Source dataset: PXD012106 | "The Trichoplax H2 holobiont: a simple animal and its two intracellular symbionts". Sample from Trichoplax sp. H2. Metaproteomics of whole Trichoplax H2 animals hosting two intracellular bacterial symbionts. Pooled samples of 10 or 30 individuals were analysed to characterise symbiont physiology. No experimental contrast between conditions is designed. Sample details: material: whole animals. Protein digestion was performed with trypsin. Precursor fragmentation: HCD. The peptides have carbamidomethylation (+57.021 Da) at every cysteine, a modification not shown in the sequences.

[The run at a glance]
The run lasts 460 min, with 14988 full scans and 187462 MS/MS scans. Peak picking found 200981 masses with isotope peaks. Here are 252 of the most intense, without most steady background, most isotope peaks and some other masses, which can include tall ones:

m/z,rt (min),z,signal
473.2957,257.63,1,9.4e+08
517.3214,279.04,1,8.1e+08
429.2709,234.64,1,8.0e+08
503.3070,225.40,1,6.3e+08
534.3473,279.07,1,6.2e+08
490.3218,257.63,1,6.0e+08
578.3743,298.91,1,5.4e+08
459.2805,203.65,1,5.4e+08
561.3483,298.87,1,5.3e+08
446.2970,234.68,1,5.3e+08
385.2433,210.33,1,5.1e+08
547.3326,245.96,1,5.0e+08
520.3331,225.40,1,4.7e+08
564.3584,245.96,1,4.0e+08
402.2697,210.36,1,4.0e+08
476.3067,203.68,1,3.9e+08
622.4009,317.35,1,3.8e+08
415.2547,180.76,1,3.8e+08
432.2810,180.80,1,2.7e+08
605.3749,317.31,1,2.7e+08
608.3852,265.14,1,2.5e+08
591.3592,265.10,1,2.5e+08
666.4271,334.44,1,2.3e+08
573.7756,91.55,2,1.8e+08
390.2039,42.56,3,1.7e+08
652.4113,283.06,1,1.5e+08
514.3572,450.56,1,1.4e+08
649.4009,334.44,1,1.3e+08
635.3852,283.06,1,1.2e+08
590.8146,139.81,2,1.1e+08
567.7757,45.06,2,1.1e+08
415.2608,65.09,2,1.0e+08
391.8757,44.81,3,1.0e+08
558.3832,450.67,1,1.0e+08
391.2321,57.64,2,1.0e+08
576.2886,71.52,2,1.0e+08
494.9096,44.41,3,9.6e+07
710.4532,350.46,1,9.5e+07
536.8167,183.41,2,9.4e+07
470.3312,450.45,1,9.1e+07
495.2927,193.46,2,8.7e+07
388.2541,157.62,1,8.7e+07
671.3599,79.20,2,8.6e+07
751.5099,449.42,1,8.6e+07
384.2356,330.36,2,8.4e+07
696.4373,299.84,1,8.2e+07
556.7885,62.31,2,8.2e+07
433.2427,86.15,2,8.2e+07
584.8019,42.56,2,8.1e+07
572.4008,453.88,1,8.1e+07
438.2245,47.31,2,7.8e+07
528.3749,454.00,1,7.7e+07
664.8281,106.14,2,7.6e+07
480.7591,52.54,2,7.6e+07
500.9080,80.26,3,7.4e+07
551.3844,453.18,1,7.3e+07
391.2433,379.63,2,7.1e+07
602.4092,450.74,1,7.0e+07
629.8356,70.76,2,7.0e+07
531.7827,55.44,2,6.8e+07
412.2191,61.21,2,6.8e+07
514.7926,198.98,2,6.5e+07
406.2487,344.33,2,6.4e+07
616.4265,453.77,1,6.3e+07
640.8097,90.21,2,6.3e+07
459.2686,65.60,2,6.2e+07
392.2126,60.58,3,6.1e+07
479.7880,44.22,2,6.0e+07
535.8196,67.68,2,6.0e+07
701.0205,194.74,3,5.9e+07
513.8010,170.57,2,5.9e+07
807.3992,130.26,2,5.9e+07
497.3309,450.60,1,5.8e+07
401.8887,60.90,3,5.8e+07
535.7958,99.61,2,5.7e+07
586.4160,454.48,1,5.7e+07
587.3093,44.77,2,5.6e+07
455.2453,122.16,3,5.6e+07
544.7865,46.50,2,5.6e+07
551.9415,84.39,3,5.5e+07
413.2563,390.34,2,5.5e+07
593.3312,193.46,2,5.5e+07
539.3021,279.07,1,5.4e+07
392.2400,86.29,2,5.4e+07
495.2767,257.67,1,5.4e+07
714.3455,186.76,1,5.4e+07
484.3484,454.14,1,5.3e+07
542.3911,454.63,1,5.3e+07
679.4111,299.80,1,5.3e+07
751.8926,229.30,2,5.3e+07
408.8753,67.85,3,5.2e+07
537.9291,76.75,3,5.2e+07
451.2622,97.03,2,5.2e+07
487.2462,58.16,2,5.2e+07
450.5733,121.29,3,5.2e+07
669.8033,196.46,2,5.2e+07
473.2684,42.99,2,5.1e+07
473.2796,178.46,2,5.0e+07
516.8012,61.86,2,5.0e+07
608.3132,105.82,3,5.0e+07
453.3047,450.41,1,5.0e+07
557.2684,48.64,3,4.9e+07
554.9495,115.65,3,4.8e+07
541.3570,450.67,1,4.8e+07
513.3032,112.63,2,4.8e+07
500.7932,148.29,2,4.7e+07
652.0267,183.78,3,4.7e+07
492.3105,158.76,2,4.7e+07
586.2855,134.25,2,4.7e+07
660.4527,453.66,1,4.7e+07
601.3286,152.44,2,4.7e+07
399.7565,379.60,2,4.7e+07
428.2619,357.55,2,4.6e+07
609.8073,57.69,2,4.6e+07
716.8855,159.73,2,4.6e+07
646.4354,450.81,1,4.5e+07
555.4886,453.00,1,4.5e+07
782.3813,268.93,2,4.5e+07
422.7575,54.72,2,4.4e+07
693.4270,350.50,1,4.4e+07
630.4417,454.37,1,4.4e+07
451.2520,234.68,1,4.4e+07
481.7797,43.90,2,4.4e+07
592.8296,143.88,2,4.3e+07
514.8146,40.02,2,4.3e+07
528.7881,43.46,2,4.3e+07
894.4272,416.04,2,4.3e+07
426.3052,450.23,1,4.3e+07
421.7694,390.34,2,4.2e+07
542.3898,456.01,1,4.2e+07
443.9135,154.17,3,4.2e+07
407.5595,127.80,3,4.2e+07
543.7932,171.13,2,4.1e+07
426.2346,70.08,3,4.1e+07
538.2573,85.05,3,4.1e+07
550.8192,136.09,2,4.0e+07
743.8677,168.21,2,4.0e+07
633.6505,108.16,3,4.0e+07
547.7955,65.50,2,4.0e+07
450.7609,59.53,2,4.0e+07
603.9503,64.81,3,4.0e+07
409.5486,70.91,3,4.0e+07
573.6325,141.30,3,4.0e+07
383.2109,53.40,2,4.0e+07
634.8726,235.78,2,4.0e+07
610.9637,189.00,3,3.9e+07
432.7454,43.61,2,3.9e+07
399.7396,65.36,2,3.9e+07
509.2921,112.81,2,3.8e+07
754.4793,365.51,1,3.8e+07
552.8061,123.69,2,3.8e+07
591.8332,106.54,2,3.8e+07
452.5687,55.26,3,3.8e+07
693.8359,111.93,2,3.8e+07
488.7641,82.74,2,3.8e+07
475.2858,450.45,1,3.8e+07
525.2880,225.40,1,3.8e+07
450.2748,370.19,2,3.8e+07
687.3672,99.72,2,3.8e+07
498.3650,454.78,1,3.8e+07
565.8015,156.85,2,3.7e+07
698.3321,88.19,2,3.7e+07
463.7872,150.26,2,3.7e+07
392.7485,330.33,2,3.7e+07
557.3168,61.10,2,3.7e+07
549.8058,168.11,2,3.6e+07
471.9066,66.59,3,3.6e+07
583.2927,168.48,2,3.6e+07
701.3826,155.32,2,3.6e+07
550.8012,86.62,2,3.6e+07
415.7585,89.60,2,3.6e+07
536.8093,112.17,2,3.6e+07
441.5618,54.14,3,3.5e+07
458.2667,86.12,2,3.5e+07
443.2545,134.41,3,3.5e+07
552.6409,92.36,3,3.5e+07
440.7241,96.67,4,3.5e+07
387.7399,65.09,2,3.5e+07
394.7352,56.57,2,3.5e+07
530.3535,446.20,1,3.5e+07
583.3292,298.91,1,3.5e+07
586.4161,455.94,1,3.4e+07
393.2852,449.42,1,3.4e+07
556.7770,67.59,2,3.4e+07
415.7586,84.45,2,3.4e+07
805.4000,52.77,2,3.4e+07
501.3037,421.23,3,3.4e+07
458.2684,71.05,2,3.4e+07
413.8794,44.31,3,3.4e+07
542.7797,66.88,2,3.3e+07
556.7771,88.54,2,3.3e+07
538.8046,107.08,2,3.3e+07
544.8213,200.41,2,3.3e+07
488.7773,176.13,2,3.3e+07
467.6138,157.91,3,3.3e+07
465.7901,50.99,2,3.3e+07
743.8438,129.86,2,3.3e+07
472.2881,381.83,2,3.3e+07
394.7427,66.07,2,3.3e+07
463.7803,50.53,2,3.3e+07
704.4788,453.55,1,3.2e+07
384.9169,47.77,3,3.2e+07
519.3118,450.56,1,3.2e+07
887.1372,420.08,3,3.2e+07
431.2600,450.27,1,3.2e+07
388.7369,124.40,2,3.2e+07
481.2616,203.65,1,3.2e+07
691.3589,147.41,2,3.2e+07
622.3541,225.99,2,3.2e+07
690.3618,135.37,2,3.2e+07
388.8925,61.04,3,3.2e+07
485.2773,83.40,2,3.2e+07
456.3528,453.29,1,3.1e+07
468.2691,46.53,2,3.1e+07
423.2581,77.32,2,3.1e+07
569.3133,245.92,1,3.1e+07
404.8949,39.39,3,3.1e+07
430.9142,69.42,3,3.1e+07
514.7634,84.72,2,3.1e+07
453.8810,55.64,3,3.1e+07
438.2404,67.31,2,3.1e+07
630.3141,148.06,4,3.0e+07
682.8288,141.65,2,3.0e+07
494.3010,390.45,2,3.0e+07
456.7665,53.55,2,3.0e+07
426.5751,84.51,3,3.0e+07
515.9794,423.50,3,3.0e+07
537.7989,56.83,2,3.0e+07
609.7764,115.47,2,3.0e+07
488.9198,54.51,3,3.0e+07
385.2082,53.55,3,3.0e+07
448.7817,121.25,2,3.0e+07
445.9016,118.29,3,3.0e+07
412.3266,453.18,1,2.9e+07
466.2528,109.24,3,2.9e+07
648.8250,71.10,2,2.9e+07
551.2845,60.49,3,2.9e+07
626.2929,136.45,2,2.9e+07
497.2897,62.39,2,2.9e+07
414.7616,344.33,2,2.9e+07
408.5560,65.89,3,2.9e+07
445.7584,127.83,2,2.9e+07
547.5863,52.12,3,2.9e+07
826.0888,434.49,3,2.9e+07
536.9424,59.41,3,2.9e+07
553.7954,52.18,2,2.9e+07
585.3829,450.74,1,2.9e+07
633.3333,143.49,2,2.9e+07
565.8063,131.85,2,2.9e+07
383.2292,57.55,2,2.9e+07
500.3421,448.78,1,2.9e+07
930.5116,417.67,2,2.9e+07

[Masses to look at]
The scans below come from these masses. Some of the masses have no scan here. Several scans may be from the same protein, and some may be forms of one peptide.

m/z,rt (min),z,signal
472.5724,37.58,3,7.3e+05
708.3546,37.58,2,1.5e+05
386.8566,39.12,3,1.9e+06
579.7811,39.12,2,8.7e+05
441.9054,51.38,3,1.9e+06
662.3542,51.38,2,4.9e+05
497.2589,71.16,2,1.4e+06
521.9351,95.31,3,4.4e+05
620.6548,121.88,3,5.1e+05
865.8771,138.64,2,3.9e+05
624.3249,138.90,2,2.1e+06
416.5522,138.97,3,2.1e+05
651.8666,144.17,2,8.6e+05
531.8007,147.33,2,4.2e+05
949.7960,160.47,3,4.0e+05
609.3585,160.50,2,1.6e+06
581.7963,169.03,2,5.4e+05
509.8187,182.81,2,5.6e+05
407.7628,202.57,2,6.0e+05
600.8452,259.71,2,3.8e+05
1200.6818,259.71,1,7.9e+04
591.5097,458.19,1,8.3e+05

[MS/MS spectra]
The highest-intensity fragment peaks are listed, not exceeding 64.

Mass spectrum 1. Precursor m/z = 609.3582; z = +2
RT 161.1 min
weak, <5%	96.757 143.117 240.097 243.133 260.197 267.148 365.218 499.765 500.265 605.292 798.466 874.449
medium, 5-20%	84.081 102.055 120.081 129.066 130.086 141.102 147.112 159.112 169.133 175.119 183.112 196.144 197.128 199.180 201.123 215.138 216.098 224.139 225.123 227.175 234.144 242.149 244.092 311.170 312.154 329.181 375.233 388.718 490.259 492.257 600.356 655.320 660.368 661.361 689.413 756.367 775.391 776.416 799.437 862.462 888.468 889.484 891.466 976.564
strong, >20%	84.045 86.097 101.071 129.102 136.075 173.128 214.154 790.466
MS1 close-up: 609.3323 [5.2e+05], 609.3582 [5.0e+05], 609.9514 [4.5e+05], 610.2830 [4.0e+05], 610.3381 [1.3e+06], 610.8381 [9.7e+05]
Fragment matches: 147.112 = y1, 260.197 = y2, 689.413 = y6, 790.466 = y7, 976.564 = y9, 242.149 = b2, 329.181 = b3, 129.102 = y1-H2O, 130.086 = y1-NH3, 224.139 = b2-H2O, 225.123 = b2-NH3, 311.170 = b3-H2O, 312.154 = b3-NH3, 101.071 = a1, 214.154 = a2, 600.356 = precursor-H2O++, 84.045 = imm(Q-NH3), 84.081 = imm(K-NH3), 86.097 = imm(L/I)
Sequences that fit: {"QLSVTSTQLLK": "99%"}
Likely co-fragmented peptide: LSQLDGIDVTR (2+, m/z 608.83): 175.119 = y1, 201.123 = b2, 375.233 = y3, 490.259 = y4, 660.368 = y6, 775.391 = y7

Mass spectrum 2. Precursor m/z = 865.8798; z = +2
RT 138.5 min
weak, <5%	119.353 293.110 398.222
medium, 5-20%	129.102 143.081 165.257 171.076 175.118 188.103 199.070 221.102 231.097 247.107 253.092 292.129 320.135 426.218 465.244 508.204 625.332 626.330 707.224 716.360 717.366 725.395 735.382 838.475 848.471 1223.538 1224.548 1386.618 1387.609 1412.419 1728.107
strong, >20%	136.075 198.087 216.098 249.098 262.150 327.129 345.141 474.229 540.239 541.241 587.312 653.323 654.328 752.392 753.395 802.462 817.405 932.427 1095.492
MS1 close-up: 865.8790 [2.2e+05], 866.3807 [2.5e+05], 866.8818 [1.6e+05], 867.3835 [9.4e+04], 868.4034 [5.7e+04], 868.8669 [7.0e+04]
Fragment matches: 175.118 = y1, 262.150 = y2, 474.229 = y4, 587.312 = y5, 716.360 = y6, 817.405 = y7, 932.427 = y8, 1095.492 = y9, 1223.538 = y10, 1386.618 = y11, 216.098 = b2, 345.141 = b3, 508.204 = b4, 198.087 = b2-H2O, 199.070 = b2-NH3, 327.129 = b3-H2O, 188.103 = a2, 231.097 = int TE, 292.129 = int YQ, 293.110 = int EY, 136.075 = imm(Y), 1224.548 = y10 M+1
Sequences that fit: {"NTEYQYDTELPDSR": "99%"}

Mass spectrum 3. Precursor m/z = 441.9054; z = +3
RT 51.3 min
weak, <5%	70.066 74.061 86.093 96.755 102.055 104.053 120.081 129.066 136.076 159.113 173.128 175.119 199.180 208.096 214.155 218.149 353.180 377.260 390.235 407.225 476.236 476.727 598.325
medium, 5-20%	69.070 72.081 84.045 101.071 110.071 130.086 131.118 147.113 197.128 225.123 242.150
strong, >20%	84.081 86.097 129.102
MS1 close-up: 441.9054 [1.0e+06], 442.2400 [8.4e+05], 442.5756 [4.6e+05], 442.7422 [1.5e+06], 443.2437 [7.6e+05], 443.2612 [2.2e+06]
Fragment matches: 147.113 = y1, 74.061 = y1++, 218.149 = y2, 390.235 = y4, 598.325 = y6, 242.150 = b2, 129.102 = y1-H2O, 130.086 = y1-NH3, 476.236 = y9-H2O++, 476.727 = y9-NH3++, 225.123 = b2-NH3, 214.155 = a2, 84.045 = imm(E-H2O), 84.081 = imm(K-NH3), 86.097 = imm(L/I), 101.071 = imm(Q), 102.055 = imm(E), 110.071 = imm(H)
Sequences that fit: {"IQLQNEAHTAAK": "90%"}

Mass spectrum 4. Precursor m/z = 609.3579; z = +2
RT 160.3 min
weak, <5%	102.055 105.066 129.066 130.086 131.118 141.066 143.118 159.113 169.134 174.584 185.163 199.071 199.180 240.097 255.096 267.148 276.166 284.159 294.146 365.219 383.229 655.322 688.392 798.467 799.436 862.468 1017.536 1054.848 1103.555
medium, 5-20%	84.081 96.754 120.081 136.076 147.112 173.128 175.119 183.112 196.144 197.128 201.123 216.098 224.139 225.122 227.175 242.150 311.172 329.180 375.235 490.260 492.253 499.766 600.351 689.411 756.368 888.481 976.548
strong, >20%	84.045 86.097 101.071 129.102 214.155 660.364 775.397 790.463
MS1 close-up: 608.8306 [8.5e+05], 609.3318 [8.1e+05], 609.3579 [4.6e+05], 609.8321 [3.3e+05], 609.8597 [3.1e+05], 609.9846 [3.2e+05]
The same precursor as scan 1. Shared peaks include that scan's b2, b3, y1, y6, y7 and y9.
Fragment matches: 147.112 = y1, 689.411 = y6, 790.463 = y7, 976.548 = y9, 242.150 = b2, 329.180 = b3, 129.102 = y1-H2O, 130.086 = y1-NH3, 224.139 = b2-H2O, 225.122 = b2-NH3, 311.172 = b3-H2O, 101.071 = a1, 214.155 = a2, 600.351 = precursor-H2O++, 173.128 = int LS-CO, 183.112 = int LS-H2O, 199.180 = int LL-CO, 201.123 = int LS, 227.175 = int LL, 84.045 = imm(Q-NH3), 84.081 = imm(K-NH3), 86.097 = imm(L/I)
Sequences that fit: {"QLSVTSTQLLK": "99%"}

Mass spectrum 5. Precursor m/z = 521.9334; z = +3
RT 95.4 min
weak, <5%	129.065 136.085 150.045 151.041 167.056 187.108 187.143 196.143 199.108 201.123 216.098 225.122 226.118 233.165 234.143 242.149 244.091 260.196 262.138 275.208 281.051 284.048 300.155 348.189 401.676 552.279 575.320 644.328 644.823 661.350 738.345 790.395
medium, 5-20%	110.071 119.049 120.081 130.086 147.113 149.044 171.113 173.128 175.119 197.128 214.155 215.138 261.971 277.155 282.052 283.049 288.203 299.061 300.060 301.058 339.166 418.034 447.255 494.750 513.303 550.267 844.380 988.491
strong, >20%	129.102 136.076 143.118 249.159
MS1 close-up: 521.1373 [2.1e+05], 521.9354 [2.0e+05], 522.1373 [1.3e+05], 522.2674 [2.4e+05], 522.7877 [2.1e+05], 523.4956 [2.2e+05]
Fragment matches: 147.113 = y1, 275.208 = y2, 661.350 = y5, 790.395 = y6, 988.491 = y8, 494.750 = y8++, 644.328 = y11++, 277.155 = b2, 447.255 = b4, 129.102 = y1-H2O, 130.086 = y1-NH3, 550.267 = y9-H2O++, 249.159 = a2, 143.118 = int LG-CO, 171.113 = int LG, 199.108 = int PT, 300.155 = int GLE, 136.076 = imm(Y)
Sequences that fit: {"YLGLEPTEEEQKK": "99%"}

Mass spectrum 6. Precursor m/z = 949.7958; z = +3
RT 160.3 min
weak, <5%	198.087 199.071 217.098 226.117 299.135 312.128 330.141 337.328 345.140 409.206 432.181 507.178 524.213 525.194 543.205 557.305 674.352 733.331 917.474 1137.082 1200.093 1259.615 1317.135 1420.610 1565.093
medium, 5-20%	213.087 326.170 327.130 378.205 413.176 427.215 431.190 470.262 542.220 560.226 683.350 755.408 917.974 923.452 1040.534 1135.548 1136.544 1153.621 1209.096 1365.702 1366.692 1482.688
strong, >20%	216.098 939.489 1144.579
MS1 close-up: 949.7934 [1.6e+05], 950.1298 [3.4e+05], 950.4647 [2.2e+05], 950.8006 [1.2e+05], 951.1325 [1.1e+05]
Fragment matches: 557.305 = y5, 755.408 = y7, 378.205 = y7++, 939.489 = y9, 1040.534 = y10, 1153.621 = y11, 1365.702 = y13, 683.350 = y13++, 917.474 = y17++, 1144.579 = y21++, 1209.096 = y22++, 1259.615 = y23++, 216.098 = b2, 330.141 = b3, 431.190 = b4, 560.226 = b5, 1482.688 = b13, 674.352 = y13-H2O++, 1200.093 = y22-H2O++, 198.087 = b2-H2O, 199.071 = b2-NH3, 312.128 = b3-H2O, 413.176 = b4-H2O, 542.220 = b5-H2O, 543.205 = b5-NH3, 733.331 = b13-NH3++, 213.087 = int PD, 226.117 = int PQ, 326.170 = int PDL, 327.130 = int NTE-H2O, 345.140 = int NTE
Sequences that fit: {"NTNTEPELDRSPQPDLTPSPTSPPTR": "90%"}

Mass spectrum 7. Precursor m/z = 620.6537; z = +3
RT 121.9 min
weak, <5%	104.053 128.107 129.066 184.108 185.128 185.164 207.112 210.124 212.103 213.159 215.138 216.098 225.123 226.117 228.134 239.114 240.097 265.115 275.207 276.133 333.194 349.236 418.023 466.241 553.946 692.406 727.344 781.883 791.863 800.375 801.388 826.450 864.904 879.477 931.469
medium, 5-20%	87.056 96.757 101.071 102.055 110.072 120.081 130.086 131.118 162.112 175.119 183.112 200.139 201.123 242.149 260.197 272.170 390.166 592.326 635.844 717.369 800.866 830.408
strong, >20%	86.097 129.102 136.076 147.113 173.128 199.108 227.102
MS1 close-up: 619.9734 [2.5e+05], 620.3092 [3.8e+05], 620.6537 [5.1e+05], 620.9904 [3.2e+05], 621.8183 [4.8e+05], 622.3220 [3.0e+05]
Fragment matches: 147.113 = y1, 260.197 = y2, 931.469 = y8, 466.241 = y8++, 635.844 = y11++, 717.369 = y12++, 781.883 = y13++, 830.408 = y14++, 553.946 = y14+++, 201.123 = b2, 801.388 = b7, 129.102 = y1-H2O, 130.086 = y1-NH3, 183.112 = b2-H2O, 173.128 = a2, 184.108 = int PN-CO, 199.108 = int PE-CO, 212.103 = int PN, 227.102 = int PE, 390.166 = int PEY, 86.097 = imm(L/I), 87.056 = imm(N), 101.071 = imm(Q), 102.055 = imm(E), 136.076 = imm(Y)
Sequences that fit: {"SIPEYPNKDQNNSILK": "99%"}

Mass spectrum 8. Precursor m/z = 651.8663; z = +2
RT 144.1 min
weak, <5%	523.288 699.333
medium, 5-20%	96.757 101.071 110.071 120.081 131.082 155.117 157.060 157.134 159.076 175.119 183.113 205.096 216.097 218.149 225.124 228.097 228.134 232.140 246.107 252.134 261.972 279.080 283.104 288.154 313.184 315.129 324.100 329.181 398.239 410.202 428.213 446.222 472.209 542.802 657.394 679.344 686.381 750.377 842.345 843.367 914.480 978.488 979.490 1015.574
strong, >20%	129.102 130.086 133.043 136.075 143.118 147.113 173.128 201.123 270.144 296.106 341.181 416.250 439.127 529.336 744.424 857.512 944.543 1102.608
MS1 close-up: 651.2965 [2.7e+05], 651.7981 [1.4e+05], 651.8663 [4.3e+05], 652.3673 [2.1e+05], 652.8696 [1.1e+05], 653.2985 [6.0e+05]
Fragment matches: 147.113 = y1, 218.149 = y2, 416.250 = y4, 529.336 = y5, 657.394 = y6, 744.424 = y7, 857.512 = y8, 944.543 = y9, 1015.574 = y10, 1102.608 = y11, 201.123 = b2, 288.154 = b3, 446.222 = b5, 129.102 = y1-H2O, 130.086 = y1-NH3, 398.239 = y4-H2O, 542.802 = y11-H2O++, 183.113 = b2-H2O, 270.144 = b3-H2O, 341.181 = b4-H2O, 428.213 = b5-H2O, 173.128 = a2, 131.082 = int SA-CO, 159.076 = int SA, 216.097 = int SQ, 228.097 = int SSA-H2O, 246.107 = int SSA, 329.181 = int LSQ, 101.071 = imm(Q)
Sequences that fit: {"LSSASLSQLPTAK": "99%"}

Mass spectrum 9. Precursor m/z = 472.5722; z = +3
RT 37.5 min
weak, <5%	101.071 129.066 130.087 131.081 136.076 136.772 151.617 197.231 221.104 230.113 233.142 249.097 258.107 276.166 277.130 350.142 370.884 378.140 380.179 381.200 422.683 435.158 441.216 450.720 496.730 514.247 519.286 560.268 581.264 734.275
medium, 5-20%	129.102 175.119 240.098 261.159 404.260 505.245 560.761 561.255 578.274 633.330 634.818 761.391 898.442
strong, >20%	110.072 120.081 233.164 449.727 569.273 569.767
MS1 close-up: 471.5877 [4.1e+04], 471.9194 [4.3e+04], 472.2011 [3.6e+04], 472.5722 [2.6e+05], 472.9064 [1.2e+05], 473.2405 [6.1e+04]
Fragment matches: 175.119 = y1, 276.166 = y2, 404.260 = y3, 519.286 = y4, 633.330 = y5, 761.391 = y7, 381.200 = y7++, 898.442 = y8, 449.727 = y8++, 514.247 = y9++, 578.274 = y10++, 634.818 = y11++, 261.159 = b2, 441.216 = y8-NH3++, 505.245 = y9-H2O++, 569.273 = y10-H2O++, 569.767 = y10-NH3++, 233.164 = a2, 129.066 = int GA, 230.113 = int QE-CO, 240.098 = int QE-H2O, 258.107 = int QE, 101.071 = imm(Q), 110.072 = imm(H), 120.081 = imm(F)
Sequences that fit: {"FIQEHGANDKTR": "99%"}

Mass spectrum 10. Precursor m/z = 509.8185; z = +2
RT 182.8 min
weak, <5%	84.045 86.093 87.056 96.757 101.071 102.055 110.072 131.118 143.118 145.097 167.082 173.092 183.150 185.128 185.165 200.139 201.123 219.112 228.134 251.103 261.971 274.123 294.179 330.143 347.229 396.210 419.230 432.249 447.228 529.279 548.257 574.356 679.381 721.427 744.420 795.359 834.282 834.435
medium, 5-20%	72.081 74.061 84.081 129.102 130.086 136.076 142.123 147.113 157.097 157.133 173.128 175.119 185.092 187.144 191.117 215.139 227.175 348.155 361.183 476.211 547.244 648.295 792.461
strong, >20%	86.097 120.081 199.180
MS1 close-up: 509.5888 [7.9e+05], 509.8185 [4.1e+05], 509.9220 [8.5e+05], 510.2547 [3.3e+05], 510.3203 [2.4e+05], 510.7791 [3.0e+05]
Fragment matches: 147.113 = y1, 347.229 = y3, 574.356 = y5, 721.427 = y6, 792.461 = y7, 227.175 = b2, 129.102 = y1-H2O, 130.086 = y1-NH3, 199.180 = a2, 157.133 = int LA-CO, 173.128 = int TV-CO, 185.128 = int LA, 191.117 = int AF-CO, 200.139 = int VQ-CO, 201.123 = int TV, 219.112 = int AF, 228.134 = int VQ, 72.081 = imm(V), 74.061 = imm(T), 84.045 = imm(Q-NH3), 84.081 = imm(K-NH3), 86.097 = imm(L/I), 101.071 = imm(Q), 120.081 = imm(F)
Sequences that fit: {"LLAFVQTVK": "95%"}
Likely co-fragmented peptide: ITPSYVAFTADGER (3+, m/z 509.59): 175.119 = y1, 215.139 = b2, 361.183 = y3, 476.211 = y4, 547.244 = y5, 648.295 = y6, 795.359 = y7

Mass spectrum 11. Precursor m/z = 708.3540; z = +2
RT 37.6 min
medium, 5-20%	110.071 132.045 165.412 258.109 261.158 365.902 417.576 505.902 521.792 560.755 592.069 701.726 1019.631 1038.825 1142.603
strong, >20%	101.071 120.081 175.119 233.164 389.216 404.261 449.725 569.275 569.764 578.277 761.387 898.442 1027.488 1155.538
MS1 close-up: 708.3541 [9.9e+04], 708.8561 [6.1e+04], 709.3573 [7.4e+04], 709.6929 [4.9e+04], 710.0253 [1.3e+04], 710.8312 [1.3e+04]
The same neutral mass as scan 9, at another charge and at about the same time. Recurring here: that scan's b2, y1, y3, y7, y8, y8++ and y10++.
Fragment matches: 175.119 = y1, 404.261 = y3, 761.387 = y7, 898.442 = y8, 449.725 = y8++, 1027.488 = y9, 1155.538 = y10, 578.277 = y10++, 261.158 = b2, 389.216 = b3, 569.275 = y10-H2O++, 569.764 = y10-NH3++, 233.164 = a2, 258.109 = int QE, 101.071 = imm(Q), 110.071 = imm(H), 120.081 = imm(F)
Sequences that fit: {"FIQEHGANDKTR": "99%"}

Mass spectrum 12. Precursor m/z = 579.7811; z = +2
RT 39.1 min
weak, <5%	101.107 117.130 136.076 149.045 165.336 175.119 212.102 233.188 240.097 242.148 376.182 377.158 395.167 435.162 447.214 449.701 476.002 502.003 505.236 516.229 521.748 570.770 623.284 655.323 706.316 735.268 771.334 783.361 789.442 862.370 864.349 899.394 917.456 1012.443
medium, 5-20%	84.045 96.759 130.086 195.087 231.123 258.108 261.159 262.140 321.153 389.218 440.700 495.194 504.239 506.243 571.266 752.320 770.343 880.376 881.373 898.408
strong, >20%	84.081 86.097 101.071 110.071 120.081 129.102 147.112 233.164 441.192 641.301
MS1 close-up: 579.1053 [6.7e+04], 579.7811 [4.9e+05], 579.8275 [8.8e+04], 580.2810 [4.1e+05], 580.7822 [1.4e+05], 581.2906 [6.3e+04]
Against scan 11, the neutral mass is about 257.15 Da lighter. The peaks in common include that scan's b2 and b3. Moved by the same mass, divided by the ion's charge: scan 11's y3 to 147.112 (y1 here), y7 to 504.239 (y5 here), y8 to 641.301 (y6 here), y8++ to 321.153 (y6++ here), y9 to 770.343 (y7 here).
Fragment matches: 147.112 = y1, 262.140 = y2, 376.182 = y3, 447.214 = y4, 504.239 = y5, 641.301 = y6, 321.153 = y6++, 770.343 = y7, 898.408 = y8, 449.701 = y8++, 506.243 = y9++, 261.159 = b2, 389.218 = b3, 655.323 = b5, 1012.443 = b9, 129.102 = y1-H2O, 130.086 = y1-NH3, 623.284 = y6-H2O, 752.320 = y7-H2O, 377.158 = y7-NH3++, 880.376 = y8-H2O, 881.373 = y8-NH3, 441.192 = y8-NH3++, 440.700 = b8-NH3++, 233.164 = a2, 570.770 = precursor-H2O++, 571.266 = precursor-NH3++, 195.087 = int HG, 240.097 = int QE-H2O, 242.148 = int IQ, 258.108 = int QE, 395.167 = int QEH, 84.045 = imm(E-H2O), 84.081 = imm(K-NH3), 86.097 = imm(L/I), 101.071 = imm(Q), 101.107 = imm(K), 110.071 = imm(H), 120.081 = imm(F)
Sequences that fit: {"FIQEHGANDK": "99%"}

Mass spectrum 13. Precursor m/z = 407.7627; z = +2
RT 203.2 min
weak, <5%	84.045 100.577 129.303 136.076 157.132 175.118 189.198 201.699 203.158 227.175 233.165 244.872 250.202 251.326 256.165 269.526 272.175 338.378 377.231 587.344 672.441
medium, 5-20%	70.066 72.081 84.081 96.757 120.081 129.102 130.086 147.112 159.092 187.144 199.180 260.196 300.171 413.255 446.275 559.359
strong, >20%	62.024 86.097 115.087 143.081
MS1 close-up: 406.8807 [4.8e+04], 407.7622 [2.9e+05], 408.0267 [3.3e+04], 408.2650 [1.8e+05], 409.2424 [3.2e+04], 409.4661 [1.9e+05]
Fragment matches: 147.112 = y1, 260.196 = y2, 446.275 = y3, 559.359 = y4, 672.441 = y5, 143.081 = b2, 256.165 = b3, 129.102 = y1-H2O, 130.086 = y1-NH3, 115.087 = a2, 199.180 = int LL-CO, 227.175 = int LL, 272.175 = int LW-CO, 300.171 = int LW, 413.255 = int LLW, 84.081 = imm(K-NH3), 86.097 = imm(L/I), 159.092 = imm(W)
Sequences that fit: {"AALLWLK": "99%"}

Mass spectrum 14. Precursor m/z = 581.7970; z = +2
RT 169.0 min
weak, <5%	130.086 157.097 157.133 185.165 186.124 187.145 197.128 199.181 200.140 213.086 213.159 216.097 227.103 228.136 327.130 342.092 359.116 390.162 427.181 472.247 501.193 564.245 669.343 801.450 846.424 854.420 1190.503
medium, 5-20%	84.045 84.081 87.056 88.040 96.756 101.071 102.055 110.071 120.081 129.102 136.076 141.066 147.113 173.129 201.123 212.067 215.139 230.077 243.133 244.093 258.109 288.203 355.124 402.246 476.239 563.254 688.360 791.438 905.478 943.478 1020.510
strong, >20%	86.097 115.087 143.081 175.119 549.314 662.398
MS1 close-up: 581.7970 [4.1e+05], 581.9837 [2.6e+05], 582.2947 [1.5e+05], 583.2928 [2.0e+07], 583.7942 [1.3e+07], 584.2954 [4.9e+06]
Fragment matches: 175.119 = y1, 288.203 = y2, 402.246 = y3, 549.314 = y4, 662.398 = y5, 791.438 = y6, 905.478 = y7, 1020.510 = y8, 143.081 = b2, 258.109 = b3, 501.193 = b5, 355.124 = b4-NH3, 115.087 = a2, 200.140 = int NI-CO, 215.139 = int EL-CO, 216.097 = int NE-CO, 228.136 = int NI, 230.077 = int DN, 243.133 = int EL, 244.093 = int NE, 84.045 = imm(E-H2O), 86.097 = imm(L/I), 87.056 = imm(N), 88.040 = imm(D), 102.055 = imm(E), 120.081 = imm(F)
Sequences that fit: {"AADNELFNIR": "99%"}

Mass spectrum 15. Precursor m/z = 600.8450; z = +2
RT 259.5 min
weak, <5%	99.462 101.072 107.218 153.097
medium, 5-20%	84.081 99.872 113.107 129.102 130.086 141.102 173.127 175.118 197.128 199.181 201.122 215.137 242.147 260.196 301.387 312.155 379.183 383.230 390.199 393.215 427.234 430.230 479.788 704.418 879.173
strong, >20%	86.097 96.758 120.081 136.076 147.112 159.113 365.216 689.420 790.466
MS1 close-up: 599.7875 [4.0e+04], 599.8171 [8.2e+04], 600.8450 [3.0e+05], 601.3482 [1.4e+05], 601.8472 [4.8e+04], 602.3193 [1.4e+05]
Relative to scan 4, the neutral mass is about 17.03 Da lighter. Shared peaks include that scan's y1, y6 and y7. Moved by the same mass: that scan's b3 to 312.155.
Fragment matches: 147.112 = y1, 260.196 = y2, 689.420 = y6, 790.466 = y7, 312.155 = b3, 129.102 = y1-H2O, 130.086 = y1-NH3, 393.215 = b4-H2O, 197.128 = a2, 173.127 = int LS-CO, 201.122 = int LS, 242.147 = int QL, 430.230 = int STQL, 84.081 = imm(K-NH3), 86.097 = imm(L/I), 101.072 = imm(Q)
Sequences that fit: {"[Gln->pyro-Glu]-QLSVTSTQLLK": "99%"}

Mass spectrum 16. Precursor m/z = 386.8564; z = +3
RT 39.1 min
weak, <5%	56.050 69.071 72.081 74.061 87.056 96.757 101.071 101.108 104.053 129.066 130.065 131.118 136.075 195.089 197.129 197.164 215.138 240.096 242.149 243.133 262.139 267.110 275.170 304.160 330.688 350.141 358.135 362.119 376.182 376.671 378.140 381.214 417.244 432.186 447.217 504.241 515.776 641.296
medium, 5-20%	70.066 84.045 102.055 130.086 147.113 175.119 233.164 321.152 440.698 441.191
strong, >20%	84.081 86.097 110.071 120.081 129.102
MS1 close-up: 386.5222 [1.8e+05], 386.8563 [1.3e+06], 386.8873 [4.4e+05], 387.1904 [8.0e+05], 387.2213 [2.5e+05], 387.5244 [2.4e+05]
The same neutral mass as scan 12, in a different charge state and at about the same time. The peaks in common include scan 12's y1, y2, y3, y4, y5, y6 and y6++.
Fragment matches: 147.113 = y1, 74.061 = y1++, 262.139 = y2, 376.182 = y3, 447.217 = y4, 504.241 = y5, 641.296 = y6, 321.152 = y6++, 129.102 = y1-H2O, 130.086 = y1-NH3, 376.671 = y7-H2O++, 441.191 = y8-NH3++, 440.698 = b8-NH3++, 233.164 = a2, 129.066 = int GA, 195.089 = int HG, 242.149 = int IQ, 267.110 = int EH, 358.135 = int GAND, 84.045 = imm(E-H2O), 84.081 = imm(K-NH3), 86.097 = imm(L/I), 87.056 = imm(N), 101.071 = imm(Q), 101.108 = imm(K), 102.055 = imm(E), 110.071 = imm(H), 120.081 = imm(F)
Sequences that fit: {"FIQEHGANDK": "99%"}

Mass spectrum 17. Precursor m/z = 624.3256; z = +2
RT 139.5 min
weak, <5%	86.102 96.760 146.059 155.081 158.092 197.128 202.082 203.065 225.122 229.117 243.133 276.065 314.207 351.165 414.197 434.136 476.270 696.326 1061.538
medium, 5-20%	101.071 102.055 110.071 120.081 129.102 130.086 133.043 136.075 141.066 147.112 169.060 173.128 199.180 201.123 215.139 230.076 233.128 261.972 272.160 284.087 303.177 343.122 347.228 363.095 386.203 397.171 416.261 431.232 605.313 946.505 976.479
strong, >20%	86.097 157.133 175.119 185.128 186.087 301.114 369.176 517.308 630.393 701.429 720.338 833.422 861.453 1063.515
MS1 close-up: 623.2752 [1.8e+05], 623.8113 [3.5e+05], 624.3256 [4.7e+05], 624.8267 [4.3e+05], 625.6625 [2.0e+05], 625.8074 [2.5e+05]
Fragment matches: 175.119 = y1, 303.177 = y2, 416.261 = y3, 517.308 = y4, 630.393 = y5, 701.429 = y6, 861.453 = y7, 431.232 = y7++, 976.479 = y8, 1063.515 = y9, 185.128 = b2, 272.160 = b3, 158.092 = y1-NH3, 369.176 = b4-H2O, 157.133 = a2, 173.128 = int LS-CO, 197.128 = int LT-H2O, 201.123 = int LS, 203.065 = int SD, 215.139 = int LT, 276.065 = int DC, 363.095 = int SDC, 434.136 = int SDCA, 86.097 = imm(L/I), 101.071 = imm(Q), 133.043 = imm(C(cam))
Sequences that fit: {"ALSDCALTIQR": "99%"}
Likely co-fragmented peptide: ANDLIDEESIK (2+, m/z 623.81): 147.112 = y1, 186.087 = b2, 301.114 = b3, 347.228 = y3, 414.197 = b4, 476.270 = y4, 605.313 = y5, 720.338 = y6, 833.422 = y7, 946.505 = y8, 1061.538 = y9

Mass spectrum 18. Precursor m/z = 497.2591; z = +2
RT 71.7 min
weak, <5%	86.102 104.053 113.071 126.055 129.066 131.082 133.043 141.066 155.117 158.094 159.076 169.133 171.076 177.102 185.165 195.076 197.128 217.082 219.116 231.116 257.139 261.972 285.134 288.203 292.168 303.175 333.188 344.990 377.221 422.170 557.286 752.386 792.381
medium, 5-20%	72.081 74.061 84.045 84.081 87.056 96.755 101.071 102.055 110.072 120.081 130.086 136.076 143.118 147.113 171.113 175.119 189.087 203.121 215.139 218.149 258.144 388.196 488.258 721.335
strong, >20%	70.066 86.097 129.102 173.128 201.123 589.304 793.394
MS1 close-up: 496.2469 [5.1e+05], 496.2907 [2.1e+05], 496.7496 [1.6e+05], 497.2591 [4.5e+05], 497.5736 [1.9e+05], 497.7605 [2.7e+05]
Fragment matches: 175.119 = y1, 303.175 = y2, 488.258 = y4, 589.304 = y5, 793.394 = y7, 201.123 = b2, 258.144 = b3, 158.094 = y1-NH3, 388.196 = y7-H2O++, 173.128 = a2, 131.082 = int TG-CO, 141.066 = int TG-H2O, 143.118 = int LG-CO, 159.076 = int TG, 171.113 = int LG, 74.061 = imm(T), 84.045 = imm(Q-NH3), 86.097 = imm(L/I), 101.071 = imm(Q), 120.081 = imm(F)
Sequences that fit: {"SLGFTGQQR": "99%"}

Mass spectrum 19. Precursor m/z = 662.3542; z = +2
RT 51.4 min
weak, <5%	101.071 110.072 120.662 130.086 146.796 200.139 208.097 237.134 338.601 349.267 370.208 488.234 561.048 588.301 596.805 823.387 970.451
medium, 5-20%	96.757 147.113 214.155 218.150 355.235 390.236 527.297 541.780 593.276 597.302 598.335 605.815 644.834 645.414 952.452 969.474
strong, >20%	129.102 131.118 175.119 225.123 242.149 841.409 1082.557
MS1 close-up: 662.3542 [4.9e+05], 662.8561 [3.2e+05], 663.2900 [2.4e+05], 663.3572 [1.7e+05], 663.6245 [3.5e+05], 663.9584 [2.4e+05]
Same neutral mass as scan 3, at another charge and at about the same time. Shared peaks include that scan's b2, y1, y2, y4 and y6.
Fragment matches: 147.113 = y1, 218.150 = y2, 390.236 = y4, 527.297 = y5, 598.335 = y6, 841.409 = y8, 969.474 = y9, 1082.557 = y10, 541.780 = y10++, 605.815 = y11++, 242.149 = b2, 355.235 = b3, 129.102 = y1-H2O, 130.086 = y1-NH3, 200.139 = y2-H2O, 952.452 = y9-NH3, 596.805 = y11-H2O++, 597.302 = y11-NH3++, 225.123 = b2-NH3, 214.155 = a2, 370.208 = int QLQ, 101.071 = imm(Q), 110.072 = imm(H)
Sequences that fit: {"IQLQNEAHTAAK": "99%"}

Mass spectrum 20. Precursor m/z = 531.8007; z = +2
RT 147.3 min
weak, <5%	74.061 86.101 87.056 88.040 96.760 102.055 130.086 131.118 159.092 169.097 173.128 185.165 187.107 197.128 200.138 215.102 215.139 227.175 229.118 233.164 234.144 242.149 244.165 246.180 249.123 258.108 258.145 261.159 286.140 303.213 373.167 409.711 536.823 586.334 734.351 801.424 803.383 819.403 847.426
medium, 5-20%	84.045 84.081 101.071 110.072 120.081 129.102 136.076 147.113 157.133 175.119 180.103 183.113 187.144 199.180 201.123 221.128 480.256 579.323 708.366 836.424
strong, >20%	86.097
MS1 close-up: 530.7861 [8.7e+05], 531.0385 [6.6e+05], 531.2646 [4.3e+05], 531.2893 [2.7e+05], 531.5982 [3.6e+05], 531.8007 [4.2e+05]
Fragment matches: 175.119 = y1, 480.256 = y4, 579.323 = y5, 708.366 = y6, 836.424 = y7, 227.175 = b2, 819.403 = y7-NH3, 409.711 = y7-H2O++, 199.180 = a2, 201.123 = int EV-CO, 221.128 = int TF-CO, 229.118 = int EV, 242.149 = int LQ, 249.123 = int TF, 258.108 = int QE, 258.145 = int VGT, 286.140 = int EVG, 74.061 = imm(T), 84.045 = imm(E-H2O), 86.097 = imm(L/I), 101.071 = imm(Q), 102.055 = imm(E), 120.081 = imm(F)
Sequences that fit: {"LLQEVGTFR": "99%"}

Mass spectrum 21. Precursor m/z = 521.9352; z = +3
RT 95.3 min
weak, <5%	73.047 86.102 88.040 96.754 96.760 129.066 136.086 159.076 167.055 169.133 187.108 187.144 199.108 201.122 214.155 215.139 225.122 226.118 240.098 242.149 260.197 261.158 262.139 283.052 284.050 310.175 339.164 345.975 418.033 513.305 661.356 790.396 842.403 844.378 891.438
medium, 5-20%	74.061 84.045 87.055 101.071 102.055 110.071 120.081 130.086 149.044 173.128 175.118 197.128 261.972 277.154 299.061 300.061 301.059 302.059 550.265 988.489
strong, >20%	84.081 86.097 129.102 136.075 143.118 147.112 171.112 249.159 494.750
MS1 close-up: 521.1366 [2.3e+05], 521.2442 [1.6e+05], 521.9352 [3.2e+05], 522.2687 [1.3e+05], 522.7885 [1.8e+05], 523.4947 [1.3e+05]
The same precursor as scan 5 and at about the same time. The peaks in common include that scan's b2, y1, y5, y6, y8 and y8++.
Fragment matches: 147.112 = y1, 74.061 = y1++, 661.356 = y5, 790.396 = y6, 891.438 = y7, 988.489 = y8, 494.750 = y8++, 277.154 = b2, 129.102 = y1-H2O, 130.086 = y1-NH3, 550.265 = y9-H2O++, 249.159 = a2, 143.118 = int LG-CO, 171.112 = int LG, 199.108 = int PT, 84.045 = imm(E-H2O), 84.081 = imm(K-NH3), 86.097 = imm(L/I), 101.071 = imm(Q), 102.055 = imm(E), 136.075 = imm(Y)
Sequences that fit: {"YLGLEPTEEEQKK": "99%"}

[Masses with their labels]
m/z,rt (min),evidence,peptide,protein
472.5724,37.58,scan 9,FIQEHGANDKTR,AH domain-containing protein (B3RR81)
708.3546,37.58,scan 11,FIQEHGANDKTR,AH domain-containing protein (B3RR81)
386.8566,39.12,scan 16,FIQEHGANDK,AH domain-containing protein (B3RR81)
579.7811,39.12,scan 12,FIQEHGANDK,AH domain-containing protein (B3RR81)
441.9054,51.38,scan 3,IQLQNEAHTAAK,Syntaxin-binding protein 4 (B3S767)
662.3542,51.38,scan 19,IQLQNEAHTAAK,Syntaxin-binding protein 4 (B3S767)
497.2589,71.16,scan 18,SLGFTGQQR,AH domain-containing protein (B3RR81)
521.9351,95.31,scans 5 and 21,YLGLEPTEEEQKK,Syntaxin-binding protein 4 (B3S767)
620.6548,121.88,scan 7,SIPEYPNKDQNNSILK,Syntaxin-binding protein 4 (B3S767)
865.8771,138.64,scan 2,NTEYQYDTELPDSR,AH domain-containing protein (B3RR81)
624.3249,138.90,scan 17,ALSDCALTIQR,AH domain-containing protein (B3RR81)
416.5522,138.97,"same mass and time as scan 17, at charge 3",ALSDCALTIQR,AH domain-containing protein (B3RR81)
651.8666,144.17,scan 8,LSSASLSQLPTAK,Syntaxin-binding protein 4 (B3S767)
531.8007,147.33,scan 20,LLQEVGTFR,AH domain-containing protein (B3RR81)
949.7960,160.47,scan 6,NTNTEPELDRSPQPDLTPSPTSPPTR,Syntaxin-binding protein 4 (B3S767)
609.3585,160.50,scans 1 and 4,QLSVTSTQLLK,AH domain-containing protein (B3RR81)
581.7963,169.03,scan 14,AADNELFNIR,Syntaxin-binding protein 4 (B3S767)
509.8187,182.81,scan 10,LLAFVQTVK,Syntaxin-binding protein 4 (B3S767)
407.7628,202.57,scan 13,AALLWLK,AH domain-containing protein (B3RR81)
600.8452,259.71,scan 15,[Gln->pyro-Glu]-QLSVTSTQLLK,AH domain-containing protein (B3RR81)
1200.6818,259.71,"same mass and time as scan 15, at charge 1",[Gln->pyro-Glu]-QLSVTSTQLLK,AH domain-containing protein (B3RR81)
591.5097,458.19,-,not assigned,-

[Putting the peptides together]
- Scans 1, 2, 4, 9, 11, 12, 13, 15, 16, 17, 18 and 20: 8 peptides of AH domain-containing protein (TRIADDRAFT_2519, B3RR81, Trichoplax adhaerens). These scans cover residues 56-66, 88-99, 110-118, 128-136, 139-149, 159-165 and 323-336 of its 456 residues.
- Scans 3, 5, 6, 7, 8, 10, 14, 19 and 21: 7 peptides of Syntaxin-binding protein 4 (TRIADDRAFT_64242, B3S767, Trichoplax adhaerens). These scans cover residues 508-533, 633-645, 702-714, 770-779, 796-807, 870-878 and 900-915 of its 976 residues.